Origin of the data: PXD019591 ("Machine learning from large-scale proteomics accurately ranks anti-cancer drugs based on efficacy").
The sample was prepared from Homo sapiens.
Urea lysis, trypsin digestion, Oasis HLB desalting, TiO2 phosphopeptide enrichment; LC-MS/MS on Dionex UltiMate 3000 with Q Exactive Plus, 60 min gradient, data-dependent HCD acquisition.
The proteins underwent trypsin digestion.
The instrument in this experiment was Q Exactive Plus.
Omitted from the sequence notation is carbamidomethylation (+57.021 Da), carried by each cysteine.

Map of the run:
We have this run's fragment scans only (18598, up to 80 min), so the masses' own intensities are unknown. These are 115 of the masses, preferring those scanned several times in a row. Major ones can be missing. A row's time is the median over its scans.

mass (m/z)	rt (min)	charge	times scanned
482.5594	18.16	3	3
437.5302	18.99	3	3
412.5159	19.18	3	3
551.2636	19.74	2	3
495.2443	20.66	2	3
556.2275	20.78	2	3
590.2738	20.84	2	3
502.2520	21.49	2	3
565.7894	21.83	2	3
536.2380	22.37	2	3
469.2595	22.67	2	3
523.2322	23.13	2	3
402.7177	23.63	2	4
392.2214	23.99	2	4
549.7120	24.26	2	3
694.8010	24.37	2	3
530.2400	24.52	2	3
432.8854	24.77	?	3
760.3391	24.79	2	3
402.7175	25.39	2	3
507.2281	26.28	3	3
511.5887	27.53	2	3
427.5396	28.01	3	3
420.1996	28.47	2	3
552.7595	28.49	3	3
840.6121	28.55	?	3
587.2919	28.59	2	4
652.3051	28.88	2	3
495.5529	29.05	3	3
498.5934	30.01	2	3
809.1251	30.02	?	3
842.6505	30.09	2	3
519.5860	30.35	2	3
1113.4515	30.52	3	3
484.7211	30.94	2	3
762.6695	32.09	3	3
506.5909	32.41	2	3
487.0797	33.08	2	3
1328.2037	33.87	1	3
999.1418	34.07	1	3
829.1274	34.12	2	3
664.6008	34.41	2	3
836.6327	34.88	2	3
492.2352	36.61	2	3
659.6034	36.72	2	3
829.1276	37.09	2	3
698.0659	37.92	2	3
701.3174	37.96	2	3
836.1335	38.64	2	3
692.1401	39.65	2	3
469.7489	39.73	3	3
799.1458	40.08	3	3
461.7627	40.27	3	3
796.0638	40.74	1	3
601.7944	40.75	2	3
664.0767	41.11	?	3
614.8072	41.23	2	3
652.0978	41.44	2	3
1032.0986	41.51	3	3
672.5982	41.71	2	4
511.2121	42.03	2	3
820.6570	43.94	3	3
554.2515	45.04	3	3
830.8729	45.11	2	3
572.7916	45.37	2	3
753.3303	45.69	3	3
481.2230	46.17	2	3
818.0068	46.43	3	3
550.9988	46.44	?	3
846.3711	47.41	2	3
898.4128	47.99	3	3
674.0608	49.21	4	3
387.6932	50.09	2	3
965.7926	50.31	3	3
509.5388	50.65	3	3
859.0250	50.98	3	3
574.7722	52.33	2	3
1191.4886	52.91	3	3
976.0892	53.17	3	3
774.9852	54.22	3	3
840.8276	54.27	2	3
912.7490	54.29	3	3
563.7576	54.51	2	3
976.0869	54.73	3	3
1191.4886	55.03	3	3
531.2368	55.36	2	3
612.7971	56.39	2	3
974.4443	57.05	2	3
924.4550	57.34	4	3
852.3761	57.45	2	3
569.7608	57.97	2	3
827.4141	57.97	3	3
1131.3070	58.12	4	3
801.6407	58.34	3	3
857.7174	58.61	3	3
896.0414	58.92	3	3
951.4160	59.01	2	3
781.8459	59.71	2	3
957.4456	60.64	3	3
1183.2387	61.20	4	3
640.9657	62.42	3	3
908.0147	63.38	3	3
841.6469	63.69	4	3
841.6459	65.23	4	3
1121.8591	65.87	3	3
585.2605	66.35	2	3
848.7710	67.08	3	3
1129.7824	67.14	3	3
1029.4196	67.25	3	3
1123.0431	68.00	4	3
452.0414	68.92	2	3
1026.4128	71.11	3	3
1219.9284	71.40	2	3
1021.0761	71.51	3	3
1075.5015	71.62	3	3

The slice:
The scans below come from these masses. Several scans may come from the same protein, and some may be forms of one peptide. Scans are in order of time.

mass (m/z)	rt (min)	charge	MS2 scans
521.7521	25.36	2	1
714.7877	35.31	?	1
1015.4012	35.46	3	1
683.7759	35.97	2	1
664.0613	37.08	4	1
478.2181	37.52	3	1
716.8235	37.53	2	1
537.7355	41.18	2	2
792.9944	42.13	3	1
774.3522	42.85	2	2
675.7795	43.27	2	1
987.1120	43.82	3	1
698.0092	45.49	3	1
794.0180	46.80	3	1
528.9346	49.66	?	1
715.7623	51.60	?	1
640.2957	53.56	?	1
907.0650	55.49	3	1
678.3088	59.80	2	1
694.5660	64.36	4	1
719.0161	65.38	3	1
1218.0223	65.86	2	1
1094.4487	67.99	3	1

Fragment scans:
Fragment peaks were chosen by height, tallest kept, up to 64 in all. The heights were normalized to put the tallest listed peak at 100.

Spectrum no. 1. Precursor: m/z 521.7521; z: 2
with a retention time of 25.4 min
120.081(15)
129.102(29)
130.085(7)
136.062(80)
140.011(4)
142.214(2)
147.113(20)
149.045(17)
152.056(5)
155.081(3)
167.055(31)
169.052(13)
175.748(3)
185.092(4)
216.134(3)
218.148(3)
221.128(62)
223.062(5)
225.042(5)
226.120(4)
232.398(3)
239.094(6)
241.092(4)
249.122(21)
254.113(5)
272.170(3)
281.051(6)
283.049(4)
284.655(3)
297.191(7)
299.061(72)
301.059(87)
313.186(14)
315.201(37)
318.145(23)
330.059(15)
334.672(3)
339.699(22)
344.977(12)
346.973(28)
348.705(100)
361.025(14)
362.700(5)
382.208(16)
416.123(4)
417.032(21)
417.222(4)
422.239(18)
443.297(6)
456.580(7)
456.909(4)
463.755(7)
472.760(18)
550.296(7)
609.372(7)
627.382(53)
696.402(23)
Candidate: TFS[+79.9663]PSKPAK
Posterior probability: 99%
Could also be: none close
Peak identities:
- 120.08: imm(F)
- 129.10: y1-H2O
- 130.09: y1-NH3
- 147.11: y1
- 185.09: internal PS
- 216.13: internal SK
- 218.15: y2
- 221.13: a2
- 249.12: b2
- 297.19: y3-H2O
- 313.19: internal PSK
- 315.20: y3
- 318.15: b3-H3PO4
- 348.71: y7-H3PO4^2
- 416.12: b3
- 422.24: y8-H3PO4^2
- 443.30: y4
- 472.76: precursor-H3PO4^2
- 609.37: y6-H2O
- 627.38: y6
- 696.40: y7-H3PO4

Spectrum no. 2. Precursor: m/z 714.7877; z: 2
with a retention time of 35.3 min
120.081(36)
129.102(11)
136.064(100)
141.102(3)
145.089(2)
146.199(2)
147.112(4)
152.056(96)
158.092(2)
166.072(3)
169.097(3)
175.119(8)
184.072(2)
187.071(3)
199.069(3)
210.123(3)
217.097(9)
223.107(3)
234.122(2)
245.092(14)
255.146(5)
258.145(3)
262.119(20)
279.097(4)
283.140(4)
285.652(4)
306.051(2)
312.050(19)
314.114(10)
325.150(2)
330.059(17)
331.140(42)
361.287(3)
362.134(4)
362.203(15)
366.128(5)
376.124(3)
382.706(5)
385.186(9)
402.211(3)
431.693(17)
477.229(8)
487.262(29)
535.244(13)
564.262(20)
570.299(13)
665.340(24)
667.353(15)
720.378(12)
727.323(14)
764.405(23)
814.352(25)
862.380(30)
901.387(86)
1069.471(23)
Candidate: FNS[+79.9663]VSSYSDSQK
Posterior probability: 99%
Could also be: none close
Peak identities:
- 120.08: imm(F)
- 129.10: y1-H2O
- 147.11: y1
- 234.12: a2
- 245.09: b2-NH3
- 258.15: y2-NH3
- 262.12: b2
- 331.14: b3-H3PO4
- 362.20: y3
- 366.13: internal YSD
- 477.23: y4
- 535.24: y10-H3PO4^2
- 564.26: y5
- 727.32: y6
- 814.35: y7
- 901.39: y8
- 1069.47: y10-H3PO4

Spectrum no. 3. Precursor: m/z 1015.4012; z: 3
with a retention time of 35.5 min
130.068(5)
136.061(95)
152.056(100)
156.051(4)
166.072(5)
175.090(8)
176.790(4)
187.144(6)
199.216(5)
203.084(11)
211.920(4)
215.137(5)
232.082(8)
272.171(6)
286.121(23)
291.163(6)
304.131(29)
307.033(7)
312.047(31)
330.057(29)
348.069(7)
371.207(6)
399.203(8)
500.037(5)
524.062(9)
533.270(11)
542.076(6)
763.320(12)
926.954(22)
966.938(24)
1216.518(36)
Candidate: MATLTSGGEKPNKDLES[+79.9663]CS[+79.9663]DDDNQGSK
Posterior probability: 20%
Could also be: MATLTS[+79.9663]GGEKPNKDLES[+79.9663]CSDDDNQGSK [15%]; MATLTS[+79.9663]GGEKPNKDLESCS[+79.9663]DDDNQGSK [10%]; MATLT[+79.9663]SGGEKPNKDLES[+79.9663]CSDDDNQGSK [5%]
Peak identities, assuming the first:
- 175.09: a2
- 203.08: b2
- 286.12: b3-H2O
- 291.16: y3
- 304.13: b3
- 399.20: b4-H2O
- 533.27: y5
- 763.32: y7

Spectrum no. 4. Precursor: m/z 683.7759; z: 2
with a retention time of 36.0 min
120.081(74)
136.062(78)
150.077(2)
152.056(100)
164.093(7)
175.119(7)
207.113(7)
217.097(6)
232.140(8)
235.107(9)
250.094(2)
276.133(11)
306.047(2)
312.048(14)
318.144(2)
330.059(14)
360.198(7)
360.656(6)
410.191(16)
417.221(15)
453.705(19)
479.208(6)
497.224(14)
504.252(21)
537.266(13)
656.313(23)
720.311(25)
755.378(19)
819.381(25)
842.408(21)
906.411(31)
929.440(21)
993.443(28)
Candidate: GAFSSVS[+79.9663]M[+15.9949]SGGAGR
Posterior probability: 99%
Could also be: none close
Peak identities:
- 120.08: imm(F)
- 175.12: y1
- 207.11: internal FS-CO
- 217.10: internal FS-H2O
- 232.14: y2
- 235.11: internal FS
- 276.13: b3
- 360.20: y4
- 360.66: y8-H3PO4^2
- 410.19: y9-H3PO4^2
- 417.22: y5
- 453.71: y10-H3PO4^2
- 497.22: y11-H3PO4^2
- 504.25: y6
- 720.31: y8-H3PO4
- 819.38: y9-H3PO4
- 906.41: y10-H3PO4
- 993.44: y11-H3PO4

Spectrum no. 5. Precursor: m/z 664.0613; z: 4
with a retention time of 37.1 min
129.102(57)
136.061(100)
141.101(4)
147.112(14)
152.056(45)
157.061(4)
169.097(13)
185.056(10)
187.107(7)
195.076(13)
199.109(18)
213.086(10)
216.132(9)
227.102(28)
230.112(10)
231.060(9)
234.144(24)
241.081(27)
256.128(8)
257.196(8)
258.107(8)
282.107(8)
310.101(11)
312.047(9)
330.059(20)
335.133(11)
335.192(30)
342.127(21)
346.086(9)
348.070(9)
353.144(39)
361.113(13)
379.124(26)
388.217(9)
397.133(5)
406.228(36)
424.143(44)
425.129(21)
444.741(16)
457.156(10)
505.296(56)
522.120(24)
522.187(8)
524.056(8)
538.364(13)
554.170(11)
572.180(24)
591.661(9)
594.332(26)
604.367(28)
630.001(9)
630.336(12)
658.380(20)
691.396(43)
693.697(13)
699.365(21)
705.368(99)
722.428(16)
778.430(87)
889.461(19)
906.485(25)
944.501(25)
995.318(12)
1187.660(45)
Candidate: QES[+79.9663]DPEDDDVKKPALQSSVVATSK
Posterior probability: 99%
Could also be: none close
Peak identities:
- 129.10: y1-H2O
- 141.10: internal PA-CO
- 147.11: y1
- 169.10: internal PA
- 187.11: internal SV
- 199.11: internal PE-CO
- 213.09: internal DP
- 216.13: y2-H2O
- 227.10: internal PE
- 230.11: a2
- 231.06: internal DD
- 234.14: y2
- 241.08: b2-NH3
- 257.20: internal KK
- 258.11: b2
- 335.19: y3
- 342.13: internal DPE
- 346.09: internal DDD
- 388.22: y4-H2O
- 406.23: y4
- 444.74: y9-H2O^2
- 457.16: internal DPED
- 505.30: y5
- 522.12: b4-H2O
- 572.18: internal PEDDD
- 591.66: y17^3
- 594.33: y12^2
- 604.37: y6
- 630.00: y18^3
- 630.34: y18^3+i
- 658.38: y13^2
- 691.40: y7
- 705.37: y20^3
- 722.43: y14^2
- 778.43: y8
- 889.46: y9-NH3
- 906.49: y9
- 944.50: y18^2
- 1187.66: y12

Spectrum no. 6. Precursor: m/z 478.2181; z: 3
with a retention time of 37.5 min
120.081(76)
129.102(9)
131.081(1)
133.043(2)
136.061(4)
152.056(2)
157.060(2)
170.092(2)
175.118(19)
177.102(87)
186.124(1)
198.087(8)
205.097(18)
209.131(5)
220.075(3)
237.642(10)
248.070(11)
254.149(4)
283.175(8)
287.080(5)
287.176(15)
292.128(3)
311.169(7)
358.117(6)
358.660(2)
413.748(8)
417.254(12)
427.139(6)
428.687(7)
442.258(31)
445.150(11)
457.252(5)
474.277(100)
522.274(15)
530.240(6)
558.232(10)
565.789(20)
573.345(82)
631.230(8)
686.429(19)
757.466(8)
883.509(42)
Candidate: GFSCGS[+79.9663]AIVGGGKR
Posterior probability: 99%
Could also be: none close
Peak identities:
- 120.08: imm(F)
- 133.04: imm(C(cam))
- 175.12: y1
- 177.10: a2
- 186.12: internal GK
- 205.10: b2
- 209.13: y4^2
- 220.08: internal SC-CO
- 237.64: y5^2
- 248.07: internal SC
- 287.18: y6^2
- 292.13: b3
- 413.75: y9-H3PO4^2
- 417.25: y4
- 442.26: y10-H3PO4^2
- 457.25: y5-NH3
- 474.28: y5
- 522.27: y11-H3PO4^2
- 565.79: y12-H3PO4^2
- 573.35: y6
- 686.43: y7
- 757.47: y8
- 883.51: y10-H3PO4

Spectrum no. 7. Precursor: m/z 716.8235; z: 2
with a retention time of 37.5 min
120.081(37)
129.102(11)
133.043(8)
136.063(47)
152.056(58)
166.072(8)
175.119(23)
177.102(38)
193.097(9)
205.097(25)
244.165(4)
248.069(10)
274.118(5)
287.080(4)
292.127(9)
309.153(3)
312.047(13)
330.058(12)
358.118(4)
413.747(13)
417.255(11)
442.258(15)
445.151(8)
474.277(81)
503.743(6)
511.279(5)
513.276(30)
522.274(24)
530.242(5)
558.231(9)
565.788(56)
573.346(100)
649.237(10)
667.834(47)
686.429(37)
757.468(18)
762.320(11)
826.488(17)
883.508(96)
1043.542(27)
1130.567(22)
Same neutral mass as scan 6, at another charge and at about the same time. Shared peaks include scan 6's b2, b3, y1, y4, y5, y6, y7 and y8.
Candidate: GFSCGS[+79.9663]AIVGGGKR
Posterior probability: 99%
Could also be: none close
Peak identities:
- 120.08: imm(F)
- 133.04: imm(C(cam))
- 175.12: y1
- 177.10: a2
- 205.10: b2
- 248.07: internal SC
- 274.12: b3-H2O
- 292.13: b3
- 413.75: y9-H3PO4^2
- 417.26: y4
- 442.26: y10-H3PO4^2
- 474.28: y5
- 522.27: y11-H3PO4^2
- 565.79: y12-H3PO4^2
- 573.35: y6
- 649.24: b7-H3PO4
- 667.83: precursor-H3PO4^2
- 686.43: y7
- 757.47: y8
- 762.32: b8-H3PO4
- 826.49: y9-H3PO4
- 883.51: y10-H3PO4
- 1043.54: y11-H3PO4
- 1130.57: y12-H3PO4

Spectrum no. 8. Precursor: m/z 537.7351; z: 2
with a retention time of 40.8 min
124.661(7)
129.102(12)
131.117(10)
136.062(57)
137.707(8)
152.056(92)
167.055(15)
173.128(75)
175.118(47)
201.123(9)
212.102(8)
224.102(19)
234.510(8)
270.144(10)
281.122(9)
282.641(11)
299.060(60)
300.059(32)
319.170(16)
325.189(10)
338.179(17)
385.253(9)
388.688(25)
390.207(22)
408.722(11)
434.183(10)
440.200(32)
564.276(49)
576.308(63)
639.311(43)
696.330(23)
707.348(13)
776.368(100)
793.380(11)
Candidate: SIS[+79.9663]MSVAGSR
Posterior probability: 99%
Could also be: none close
Peak identities:
- 173.13: a2
- 175.12: y1
- 201.12: b2
- 270.14: b3-H3PO4
- 319.17: y3
- 388.69: y8-H3PO4^2
- 390.21: y4
- 576.31: y6
- 707.35: y7
- 776.37: y8-H3PO4

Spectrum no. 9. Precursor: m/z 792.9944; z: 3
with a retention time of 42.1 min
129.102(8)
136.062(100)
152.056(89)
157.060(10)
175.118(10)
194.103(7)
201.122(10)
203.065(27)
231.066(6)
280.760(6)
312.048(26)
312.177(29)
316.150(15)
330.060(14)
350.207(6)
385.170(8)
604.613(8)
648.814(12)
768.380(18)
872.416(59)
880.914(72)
Candidate: SDLSSSS[+79.9663]GS[+79.9663]LSLSHGSSSLEHR
Posterior probability: 20%
Could also be: SDLS[+79.9663]SSSGS[+79.9663]LSLSHGSSSLEHR [15%]; SDLSSS[+79.9663]SGS[+79.9663]LSLSHGSSSLEHR [10%]; SDLSS[+79.9663]SSGS[+79.9663]LSLSHGSSSLEHR [10%]
Peak identities, assuming the first:
- 175.12: y1
- 203.07: b2
- 312.18: y2
- 316.15: b3
- 385.17: b4-H2O
- 648.81: y12^2
- 768.38: y15-H3PO4^2
- 872.42: y8

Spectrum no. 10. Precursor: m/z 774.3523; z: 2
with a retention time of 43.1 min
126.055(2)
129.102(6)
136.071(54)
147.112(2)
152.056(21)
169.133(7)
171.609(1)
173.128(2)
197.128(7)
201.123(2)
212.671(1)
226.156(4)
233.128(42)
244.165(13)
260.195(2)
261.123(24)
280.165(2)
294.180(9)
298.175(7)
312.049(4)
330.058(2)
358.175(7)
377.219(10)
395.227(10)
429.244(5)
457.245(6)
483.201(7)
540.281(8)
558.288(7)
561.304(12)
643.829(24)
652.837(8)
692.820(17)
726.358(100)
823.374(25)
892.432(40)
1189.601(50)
Candidate: YPPVTPS[+79.9663]PPCQPK
Posterior probability: 98%
Could also be: none close
Peak identities:
- 129.10: y1-H2O
- 147.11: y1
- 169.13: internal PV-CO
- 173.13: internal VT-CO
- 197.13: internal PV
- 201.12: internal VT
- 226.16: y2-H2O
- 233.13: a2
- 244.17: y2
- 261.12: b2
- 280.17: internal PVT-H2O
- 294.18: internal PPV
- 298.18: internal PVT
- 358.18: b3
- 395.23: internal PPVT
- 457.25: b4
- 483.20: internal PPCQ
- 540.28: b5-H2O
- 558.29: b5
- 643.83: y12-H3PO4^2
- 692.82: y12^2
- 726.36: y6
- 892.43: y8-H3PO4
- 1189.60: y11-H3PO4

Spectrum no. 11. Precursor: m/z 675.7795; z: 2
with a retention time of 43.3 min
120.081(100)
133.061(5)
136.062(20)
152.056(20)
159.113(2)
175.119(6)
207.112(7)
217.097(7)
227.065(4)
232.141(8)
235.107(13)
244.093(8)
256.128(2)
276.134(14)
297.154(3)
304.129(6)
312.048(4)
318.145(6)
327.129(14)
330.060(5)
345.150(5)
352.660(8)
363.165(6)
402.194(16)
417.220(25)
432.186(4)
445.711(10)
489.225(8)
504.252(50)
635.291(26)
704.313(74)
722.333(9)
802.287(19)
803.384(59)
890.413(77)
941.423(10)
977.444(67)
Against scan 4, the neutral mass is about 15.99 Da lighter. Recurring here: that scan's b3, y1, y2, y5 and y6.
Candidate: GAFSSVS[+79.9663]MSGGAGR
Posterior probability: 99%
Could also be: none close
Peak identities:
- 120.08: imm(F)
- 175.12: y1
- 207.11: internal FS-CO
- 217.10: internal FS-H2O
- 232.14: y2
- 235.11: internal FS
- 276.13: b3
- 352.66: y8-H3PO4^2
- 363.17: b4
- 402.19: y9-H3PO4^2
- 417.22: y5
- 432.19: b5-H2O
- 445.71: y10-H3PO4^2
- 489.23: y11-H3PO4^2
- 504.25: y6
- 635.29: y7
- 704.31: y8-H3PO4
- 802.29: y8
- 803.38: y9-H3PO4
- 890.41: y10-H3PO4
- 977.44: y11-H3PO4

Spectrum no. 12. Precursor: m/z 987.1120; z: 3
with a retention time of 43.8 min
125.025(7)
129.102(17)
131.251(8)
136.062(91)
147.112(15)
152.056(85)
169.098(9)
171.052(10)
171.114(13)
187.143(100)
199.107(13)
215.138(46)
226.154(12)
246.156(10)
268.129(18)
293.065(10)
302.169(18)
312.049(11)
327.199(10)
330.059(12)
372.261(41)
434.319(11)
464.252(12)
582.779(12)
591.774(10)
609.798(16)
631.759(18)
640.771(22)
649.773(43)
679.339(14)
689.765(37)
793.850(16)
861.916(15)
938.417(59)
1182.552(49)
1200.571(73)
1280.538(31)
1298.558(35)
Candidate: TLSPT[+79.9663]PASATAPTSQGIPTSDEEST[+79.9663]PKK
Posterior probability: 15%
Could also be: TLSPTPASATAPTS[+79.9663]QGIPTSDEEST[+79.9663]PKK [5%]; TLSPT[+79.9663]PASATAPTSQGIPTSDEES[+79.9663]TPKK [5%]; TLSPTPAS[+79.9663]ATAPTSQGIPTSDEEST[+79.9663]PKK [5%]
Peak identities, assuming the first:
- 129.10: y1-H2O
- 147.11: y1
- 169.10: internal PA
- 171.11: internal GI
- 187.14: a2
- 199.11: internal PT
- 215.14: b2
- 226.15: internal PK
- 302.17: b3
- 372.26: y3
- 640.77: y11-H2O^2
- 649.77: y11^2
- 1200.57: y11-H3PO4
- 1280.54: y11-H2O
- 1298.56: y11

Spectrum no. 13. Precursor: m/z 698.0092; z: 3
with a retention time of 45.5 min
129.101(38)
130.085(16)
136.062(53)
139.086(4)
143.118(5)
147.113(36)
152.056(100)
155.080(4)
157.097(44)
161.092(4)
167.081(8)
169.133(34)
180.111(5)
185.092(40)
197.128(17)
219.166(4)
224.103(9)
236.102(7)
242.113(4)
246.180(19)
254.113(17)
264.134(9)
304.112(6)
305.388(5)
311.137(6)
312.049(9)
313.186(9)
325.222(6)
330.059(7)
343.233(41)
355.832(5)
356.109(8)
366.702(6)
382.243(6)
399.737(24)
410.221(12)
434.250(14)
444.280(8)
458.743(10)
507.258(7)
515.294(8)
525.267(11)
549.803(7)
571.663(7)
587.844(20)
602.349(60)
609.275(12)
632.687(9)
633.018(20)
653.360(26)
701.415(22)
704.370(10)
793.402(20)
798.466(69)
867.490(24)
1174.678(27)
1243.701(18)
Candidate: SPSGPVKS[+79.9663]PPLS[+79.9663]PVGTTPVK
Posterior probability: 90%
Could also be: none close
Peak identities:
- 129.10: y1-H2O
- 130.09: y1-NH3
- 147.11: y1
- 155.08: internal GP
- 157.10: a2
- 167.08: b2-H2O
- 169.13: internal PV-CO
- 185.09: b2
- 197.13: internal PV
- 224.10: internal PSG-H2O
- 242.11: internal PSG
- 246.18: y2
- 254.11: b3-H2O
- 311.14: b4-H2O
- 325.22: y3-H2O
- 343.23: y3
- 382.24: internal GPVK
- 399.74: y8^2
- 410.22: b9-H3PO4^2
- 434.25: y9-H3PO4^2
- 444.28: y4
- 458.74: b10-H3PO4^2
- 507.26: b6-H2O
- 515.29: b11-H3PO4^2
- 525.27: b6
- 587.84: y12-H3PO4^2
- 602.35: y6
- 653.36: b7
- 701.42: y7
- 798.47: y8
- 867.49: y9-H3PO4
- 1174.68: y12-H3PO4

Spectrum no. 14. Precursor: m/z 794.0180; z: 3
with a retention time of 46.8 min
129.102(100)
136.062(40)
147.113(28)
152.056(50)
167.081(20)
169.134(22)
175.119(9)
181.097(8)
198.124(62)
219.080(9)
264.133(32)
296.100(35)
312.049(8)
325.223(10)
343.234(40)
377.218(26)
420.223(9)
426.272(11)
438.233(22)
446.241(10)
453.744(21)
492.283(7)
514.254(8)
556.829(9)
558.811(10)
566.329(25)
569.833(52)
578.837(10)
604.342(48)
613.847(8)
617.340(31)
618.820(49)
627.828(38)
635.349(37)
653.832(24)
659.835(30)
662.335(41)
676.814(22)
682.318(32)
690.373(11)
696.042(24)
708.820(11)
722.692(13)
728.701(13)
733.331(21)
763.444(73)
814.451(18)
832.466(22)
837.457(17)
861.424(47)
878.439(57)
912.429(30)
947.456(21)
Candidate: KS[+79.9663]PSGPVKS[+79.9663]PPLS[+79.9663]PVGTT[+79.9663]PVK
Posterior probability: 90%
Could also be: KS[+79.9663]PSGPVKS[+79.9663]PPLS[+79.9663]PVGT[+79.9663]TPVK [5%]
Peak identities, assuming the first:
- 129.10: y1-H2O
- 147.11: y1
- 198.12: b2-H3PO4
- 296.10: b2
- 325.22: y3-H2O
- 343.23: y3
- 426.27: y4-H3PO4
- 438.23: internal PSGPV
- 514.25: b10-H3PO4^2
- 566.33: internal PSGPVK
- 627.83: y12-H3PO4^2
- 635.35: b7-H3PO4
- 676.81: y12^2
- 682.32: y6
- 733.33: b7
- 763.44: b8-H3PO4
- 861.42: b8
- 878.44: y8
- 947.46: y9-H3PO4

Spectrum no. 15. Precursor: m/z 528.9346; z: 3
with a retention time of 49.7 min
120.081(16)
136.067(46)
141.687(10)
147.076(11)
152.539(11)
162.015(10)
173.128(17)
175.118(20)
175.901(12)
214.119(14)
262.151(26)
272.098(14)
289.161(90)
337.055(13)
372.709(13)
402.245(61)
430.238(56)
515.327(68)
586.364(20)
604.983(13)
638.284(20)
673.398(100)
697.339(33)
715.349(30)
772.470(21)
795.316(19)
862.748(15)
Candidate: YRPAS[+79.9663]ASVSALIGGR
Posterior probability: 95%
Could also be: YRPASAS[+79.9663]VSALIGGR [5%]
Peak identities, assuming the first:
- 175.12: y1
- 289.16: y3
- 402.25: y4
- 515.33: y5
- 586.36: y6
- 673.40: y7
- 715.35: b7-H3PO4
- 772.47: y8
- 795.32: b7-H2O

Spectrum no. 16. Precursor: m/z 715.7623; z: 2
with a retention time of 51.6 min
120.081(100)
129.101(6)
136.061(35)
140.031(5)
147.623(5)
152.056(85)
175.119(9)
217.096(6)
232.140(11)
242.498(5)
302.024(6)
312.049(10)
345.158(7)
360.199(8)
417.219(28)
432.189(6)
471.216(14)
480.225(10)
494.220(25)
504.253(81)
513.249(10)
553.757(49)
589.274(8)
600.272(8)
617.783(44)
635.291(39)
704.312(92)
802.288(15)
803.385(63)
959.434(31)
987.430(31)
Against scan 11, the neutral mass is about 79.97 Da heavier. Recurring here: scan 11's y1, y2, y5, y6, y7 and y8.
Candidate: GAFS[+79.9663]SVS[+79.9663]MSGGAGR
Posterior probability: 65%
Could also be: GAFSS[+79.9663]VS[+79.9663]MSGGAGR [30%]
Peak identities, assuming the first:
- 120.08: imm(F)
- 175.12: y1
- 232.14: y2
- 345.16: b4-H3PO4
- 360.20: y4
- 417.22: y5
- 432.19: b5-H3PO4
- 504.25: y6
- 635.29: y7
- 704.31: y8-H3PO4
- 802.29: y8
- 803.39: y9-H3PO4

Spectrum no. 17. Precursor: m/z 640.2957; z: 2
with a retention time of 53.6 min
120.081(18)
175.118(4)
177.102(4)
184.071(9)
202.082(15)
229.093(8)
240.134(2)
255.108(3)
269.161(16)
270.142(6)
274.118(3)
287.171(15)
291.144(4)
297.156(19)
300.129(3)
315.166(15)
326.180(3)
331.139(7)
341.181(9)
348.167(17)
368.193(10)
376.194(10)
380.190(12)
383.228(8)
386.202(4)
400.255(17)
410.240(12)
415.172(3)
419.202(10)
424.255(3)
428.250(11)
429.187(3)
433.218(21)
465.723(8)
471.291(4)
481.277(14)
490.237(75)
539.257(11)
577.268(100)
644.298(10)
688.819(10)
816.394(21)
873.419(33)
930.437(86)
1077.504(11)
Candidate: KPT[+79.9663]GLVT[+79.9663]FTR
Posterior probability: 70%
Could also be: KPT[+79.9663]GLVTFT[+79.9663]R [20%]
Peak identities, assuming the first:
- 120.08: imm(F)
- 175.12: y1
- 380.19: b7-H3PO4^2
- 429.19: b7^2
- 577.27: b5
- 816.39: y6
- 873.42: y7

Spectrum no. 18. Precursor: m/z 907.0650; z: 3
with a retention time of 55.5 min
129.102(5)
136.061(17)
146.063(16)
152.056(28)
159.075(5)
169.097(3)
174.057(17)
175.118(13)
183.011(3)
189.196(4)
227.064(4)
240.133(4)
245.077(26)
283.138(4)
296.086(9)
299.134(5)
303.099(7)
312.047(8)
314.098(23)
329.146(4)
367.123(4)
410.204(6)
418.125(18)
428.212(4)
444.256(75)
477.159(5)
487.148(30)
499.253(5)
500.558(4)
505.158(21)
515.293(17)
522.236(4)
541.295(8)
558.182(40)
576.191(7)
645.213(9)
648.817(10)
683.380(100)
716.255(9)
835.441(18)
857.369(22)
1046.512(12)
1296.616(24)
Candidate: [+42.0106]-MEDSASASLSSAAATGTSTST[+79.9663]PAAPTAR
Posterior probability: 25%
Could also be: [+42.0106]-MEDSASASLSSAAATGTS[+79.9663]TSTPAAPTAR [20%]; [+42.0106]-MEDSASASLSSAAATGTSTS[+79.9663]TPAAPTAR [15%]; [+42.0106]-MEDSASASLSSAAATGTST[+79.9663]STPAAPTAR [10%]
Peak identities, assuming the first:
- 146.06: a1
- 159.08: internal SA
- 169.10: internal PA
- 174.06: b1
- 175.12: y1
- 227.06: internal ED-H2O
- 240.13: internal PAA
- 245.08: internal ED
- 303.10: b2
- 418.13: b3
- 444.26: y4
- 487.15: b4-H2O
- 505.16: b4
- 515.29: y5
- 558.18: b5-H2O
- 576.19: b5
- 645.21: b6-H2O
- 683.38: y7
- 716.26: b7-H2O

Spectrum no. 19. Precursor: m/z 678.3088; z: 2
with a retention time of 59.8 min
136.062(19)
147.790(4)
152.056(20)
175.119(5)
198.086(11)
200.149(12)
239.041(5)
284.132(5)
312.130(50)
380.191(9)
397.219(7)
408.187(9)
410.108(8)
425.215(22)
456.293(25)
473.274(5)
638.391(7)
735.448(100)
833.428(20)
Candidate: S[+79.9663]AGNIPLS[+79.9663]PLAR
Posterior probability: 99%
Could also be: none close
Peak identities:
- 175.12: y1
- 198.09: b3-H3PO4
- 239.04: b2
- 312.13: b4-H3PO4
- 410.11: b4
- 425.22: b5-H3PO4
- 456.29: y4
- 638.39: y6-H3PO4
- 735.45: y7-H3PO4
- 833.43: y7

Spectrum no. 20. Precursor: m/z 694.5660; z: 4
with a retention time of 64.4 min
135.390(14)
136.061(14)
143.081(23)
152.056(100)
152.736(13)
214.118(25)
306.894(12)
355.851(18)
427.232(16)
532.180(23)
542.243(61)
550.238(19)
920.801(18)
Candidate: AAAAAAAATM[+15.9949]ALAAPSS[+79.9663]PTPES[+79.9663]PTMLTK
Posterior probability: 20%
Could also be: AAAAAAAATM[+15.9949]ALAAPSS[+79.9663]PTPESPTMLT[+79.9663]K [5%]; AAAAAAAATM[+15.9949]ALAAPS[+79.9663]SPTPES[+79.9663]PTMLTK [5%]
Peak identities, assuming the first:
- 143.08: b2
- 214.12: b3
- 427.23: b6
- 542.24: y9^2

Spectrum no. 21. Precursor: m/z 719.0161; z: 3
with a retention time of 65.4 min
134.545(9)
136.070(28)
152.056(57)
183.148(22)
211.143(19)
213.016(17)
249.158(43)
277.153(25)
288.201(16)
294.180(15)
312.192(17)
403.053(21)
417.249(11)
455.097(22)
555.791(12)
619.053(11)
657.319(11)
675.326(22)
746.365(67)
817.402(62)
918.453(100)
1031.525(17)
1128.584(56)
Candidate: YLLSQSS[+79.9663]PAPLTAAEEELR
Posterior probability: 65%
Could also be: YLLSQS[+79.9663]SPAPLTAAEEELR [20%]; YLLS[+79.9663]QSSPAPLTAAEEELR [15%]
Peak identities, assuming the first:
- 183.15: internal PL-CO
- 211.14: internal PL
- 249.16: a2
- 277.15: b2
- 288.20: y2
- 294.18: internal PLT-H2O
- 312.19: internal PLT
- 555.79: y10-H2O^2
- 657.32: y5-H2O
- 675.33: y5
- 746.37: y6
- 817.40: y7
- 918.45: y8
- 1031.53: y9
- 1128.58: y10

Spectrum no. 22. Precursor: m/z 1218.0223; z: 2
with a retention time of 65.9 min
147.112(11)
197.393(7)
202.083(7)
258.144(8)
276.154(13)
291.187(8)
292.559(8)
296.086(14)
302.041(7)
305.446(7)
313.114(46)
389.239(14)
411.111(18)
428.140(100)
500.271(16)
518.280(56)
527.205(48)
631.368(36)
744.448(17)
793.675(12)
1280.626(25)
Candidate: S[+79.9663]NEDVNSSELDEEYLIELEK
Posterior probability: 95%
Could also be: none close
Peak identities:
- 147.11: y1
- 202.08: internal NS
- 258.14: y2-H2O
- 276.15: y2
- 313.11: b3-H3PO4
- 389.24: y3
- 428.14: b4-H3PO4
- 500.27: y4-H2O
- 518.28: y4
- 527.21: b5-H3PO4
- 631.37: y5
- 744.45: y6
- 1280.63: y10

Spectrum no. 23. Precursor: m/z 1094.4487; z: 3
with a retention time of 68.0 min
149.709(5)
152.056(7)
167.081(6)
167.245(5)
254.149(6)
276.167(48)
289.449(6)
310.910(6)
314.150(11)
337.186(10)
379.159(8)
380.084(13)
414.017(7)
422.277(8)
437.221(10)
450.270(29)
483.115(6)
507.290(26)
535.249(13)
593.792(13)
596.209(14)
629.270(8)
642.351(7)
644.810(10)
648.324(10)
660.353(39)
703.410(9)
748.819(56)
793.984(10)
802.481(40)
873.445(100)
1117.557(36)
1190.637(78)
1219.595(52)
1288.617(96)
Candidate: TCNS[+79.9663]PQNSTDSVSDIVPDS[+79.9663]PFPGALGSDTR
Posterior probability: 35%
Could also be: T[+79.9663]CNSPQNSTDSVSDIVPDS[+79.9663]PFPGALGSDTR [10%]; TCNSPQNS[+79.9663]TDSVSDIVPDS[+79.9663]PFPGALGSDTR [5%]
Peak identities, assuming the first:
- 276.17: y2
- 380.08: internal PDS[+79.9663]
- 437.22: y9^2
- 535.25: y5
- 593.79: y12-H3PO4^2
- 648.32: y6
- 748.82: y14^2
- 873.45: y9
- 1117.56: y11

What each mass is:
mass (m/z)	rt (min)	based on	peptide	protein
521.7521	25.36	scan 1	TFS[+79.9663]PSKPAK	CCZ1
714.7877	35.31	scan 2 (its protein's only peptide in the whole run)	FNS[+79.9663]VSSYSDSQK	NOS1 (rests on one peptide)
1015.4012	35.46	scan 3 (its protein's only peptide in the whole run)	MATLTSGGEKPNKDLES[+79.9663]CS[+79.9663]DDDNQGSK (only a guess)	GPATCH4, if the peptide is right (rests on one peptide)
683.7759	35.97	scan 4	GAFSSVS[+79.9663]M[+15.9949]SGGAGR	KRT4 (or a close relative), a contaminant
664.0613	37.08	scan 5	QES[+79.9663]DPEDDDVKKPALQSSVVATSK	PNN
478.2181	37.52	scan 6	GFSCGS[+79.9663]AIVGGGKR	KRT4 (or a close relative), a contaminant
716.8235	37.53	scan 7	GFSCGS[+79.9663]AIVGGGKR	KRT4 (or a close relative), a contaminant
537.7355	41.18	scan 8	SIS[+79.9663]MSVAGSR	KRT4 (or a close relative), a contaminant
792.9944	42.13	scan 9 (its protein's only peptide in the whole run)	SDLSSSS[+79.9663]GS[+79.9663]LSLSHGSSSLEHR (only a guess)	ARHGEF10, if the peptide is right (rests on one peptide)
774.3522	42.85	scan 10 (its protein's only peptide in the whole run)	YPPVTPS[+79.9663]PPCQPK	SPRR2B (or a close relative) (rests on one peptide)
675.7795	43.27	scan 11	GAFSSVS[+79.9663]MSGGAGR	KRT4 (or a close relative), a contaminant
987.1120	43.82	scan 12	TLSPT[+79.9663]PASATAPTSQGIPTSDEEST[+79.9663]PKK (only a guess)	INCENP, if the peptide is right
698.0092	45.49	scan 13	SPSGPVKS[+79.9663]PPLS[+79.9663]PVGTTPVK	C2orf49
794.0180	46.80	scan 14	KS[+79.9663]PSGPVKS[+79.9663]PPLS[+79.9663]PVGTT[+79.9663]PVK (site uncertain)	C2orf49
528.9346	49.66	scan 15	YRPAS[+79.9663]ASVSALIGGR (site uncertain)	CRK
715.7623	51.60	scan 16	GAFS[+79.9663]SVS[+79.9663]MSGGAGR (site uncertain)	KRT4 (or a close relative), a contaminant
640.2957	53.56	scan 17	KPT[+79.9663]GLVT[+79.9663]FTR (site uncertain)	PARG
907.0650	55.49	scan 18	[+42.0106]-MEDSASASLSSAAATGTSTST[+79.9663]PAAPTAR (only a guess)	RSL1D1, if the peptide is right
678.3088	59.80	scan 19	S[+79.9663]AGNIPLS[+79.9663]PLAR	MAST4
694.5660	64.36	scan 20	AAAAAAAATM[+15.9949]ALAAPSS[+79.9663]PTPES[+79.9663]PTMLTK (only a guess)	INCENP, if the peptide is right
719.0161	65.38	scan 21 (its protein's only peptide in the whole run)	YLLSQSS[+79.9663]PAPLTAAEEELR (site uncertain)	TWF1 (rests on one peptide)
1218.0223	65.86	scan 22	S[+79.9663]NEDVNSSELDEEYLIELEK	TTC1
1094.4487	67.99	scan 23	TCNS[+79.9663]PQNSTDSVSDIVPDS[+79.9663]PFPGALGSDTR (only a guess)	USP10, if the peptide is right

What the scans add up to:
- Scans 4, 6, 7, 8, 11 and 16: 3 peptides of Keratin, type II cytoskeletal 4 (KRT4, P19013), a common contaminant. These scans cover residues 14-41 and 60-69 of its 520 residues.
- Scans 13 and 14: 2 peptides of Ashwin (C2orf49, Q9BVC5). These scans cover residues 181-201 of its 232 residues.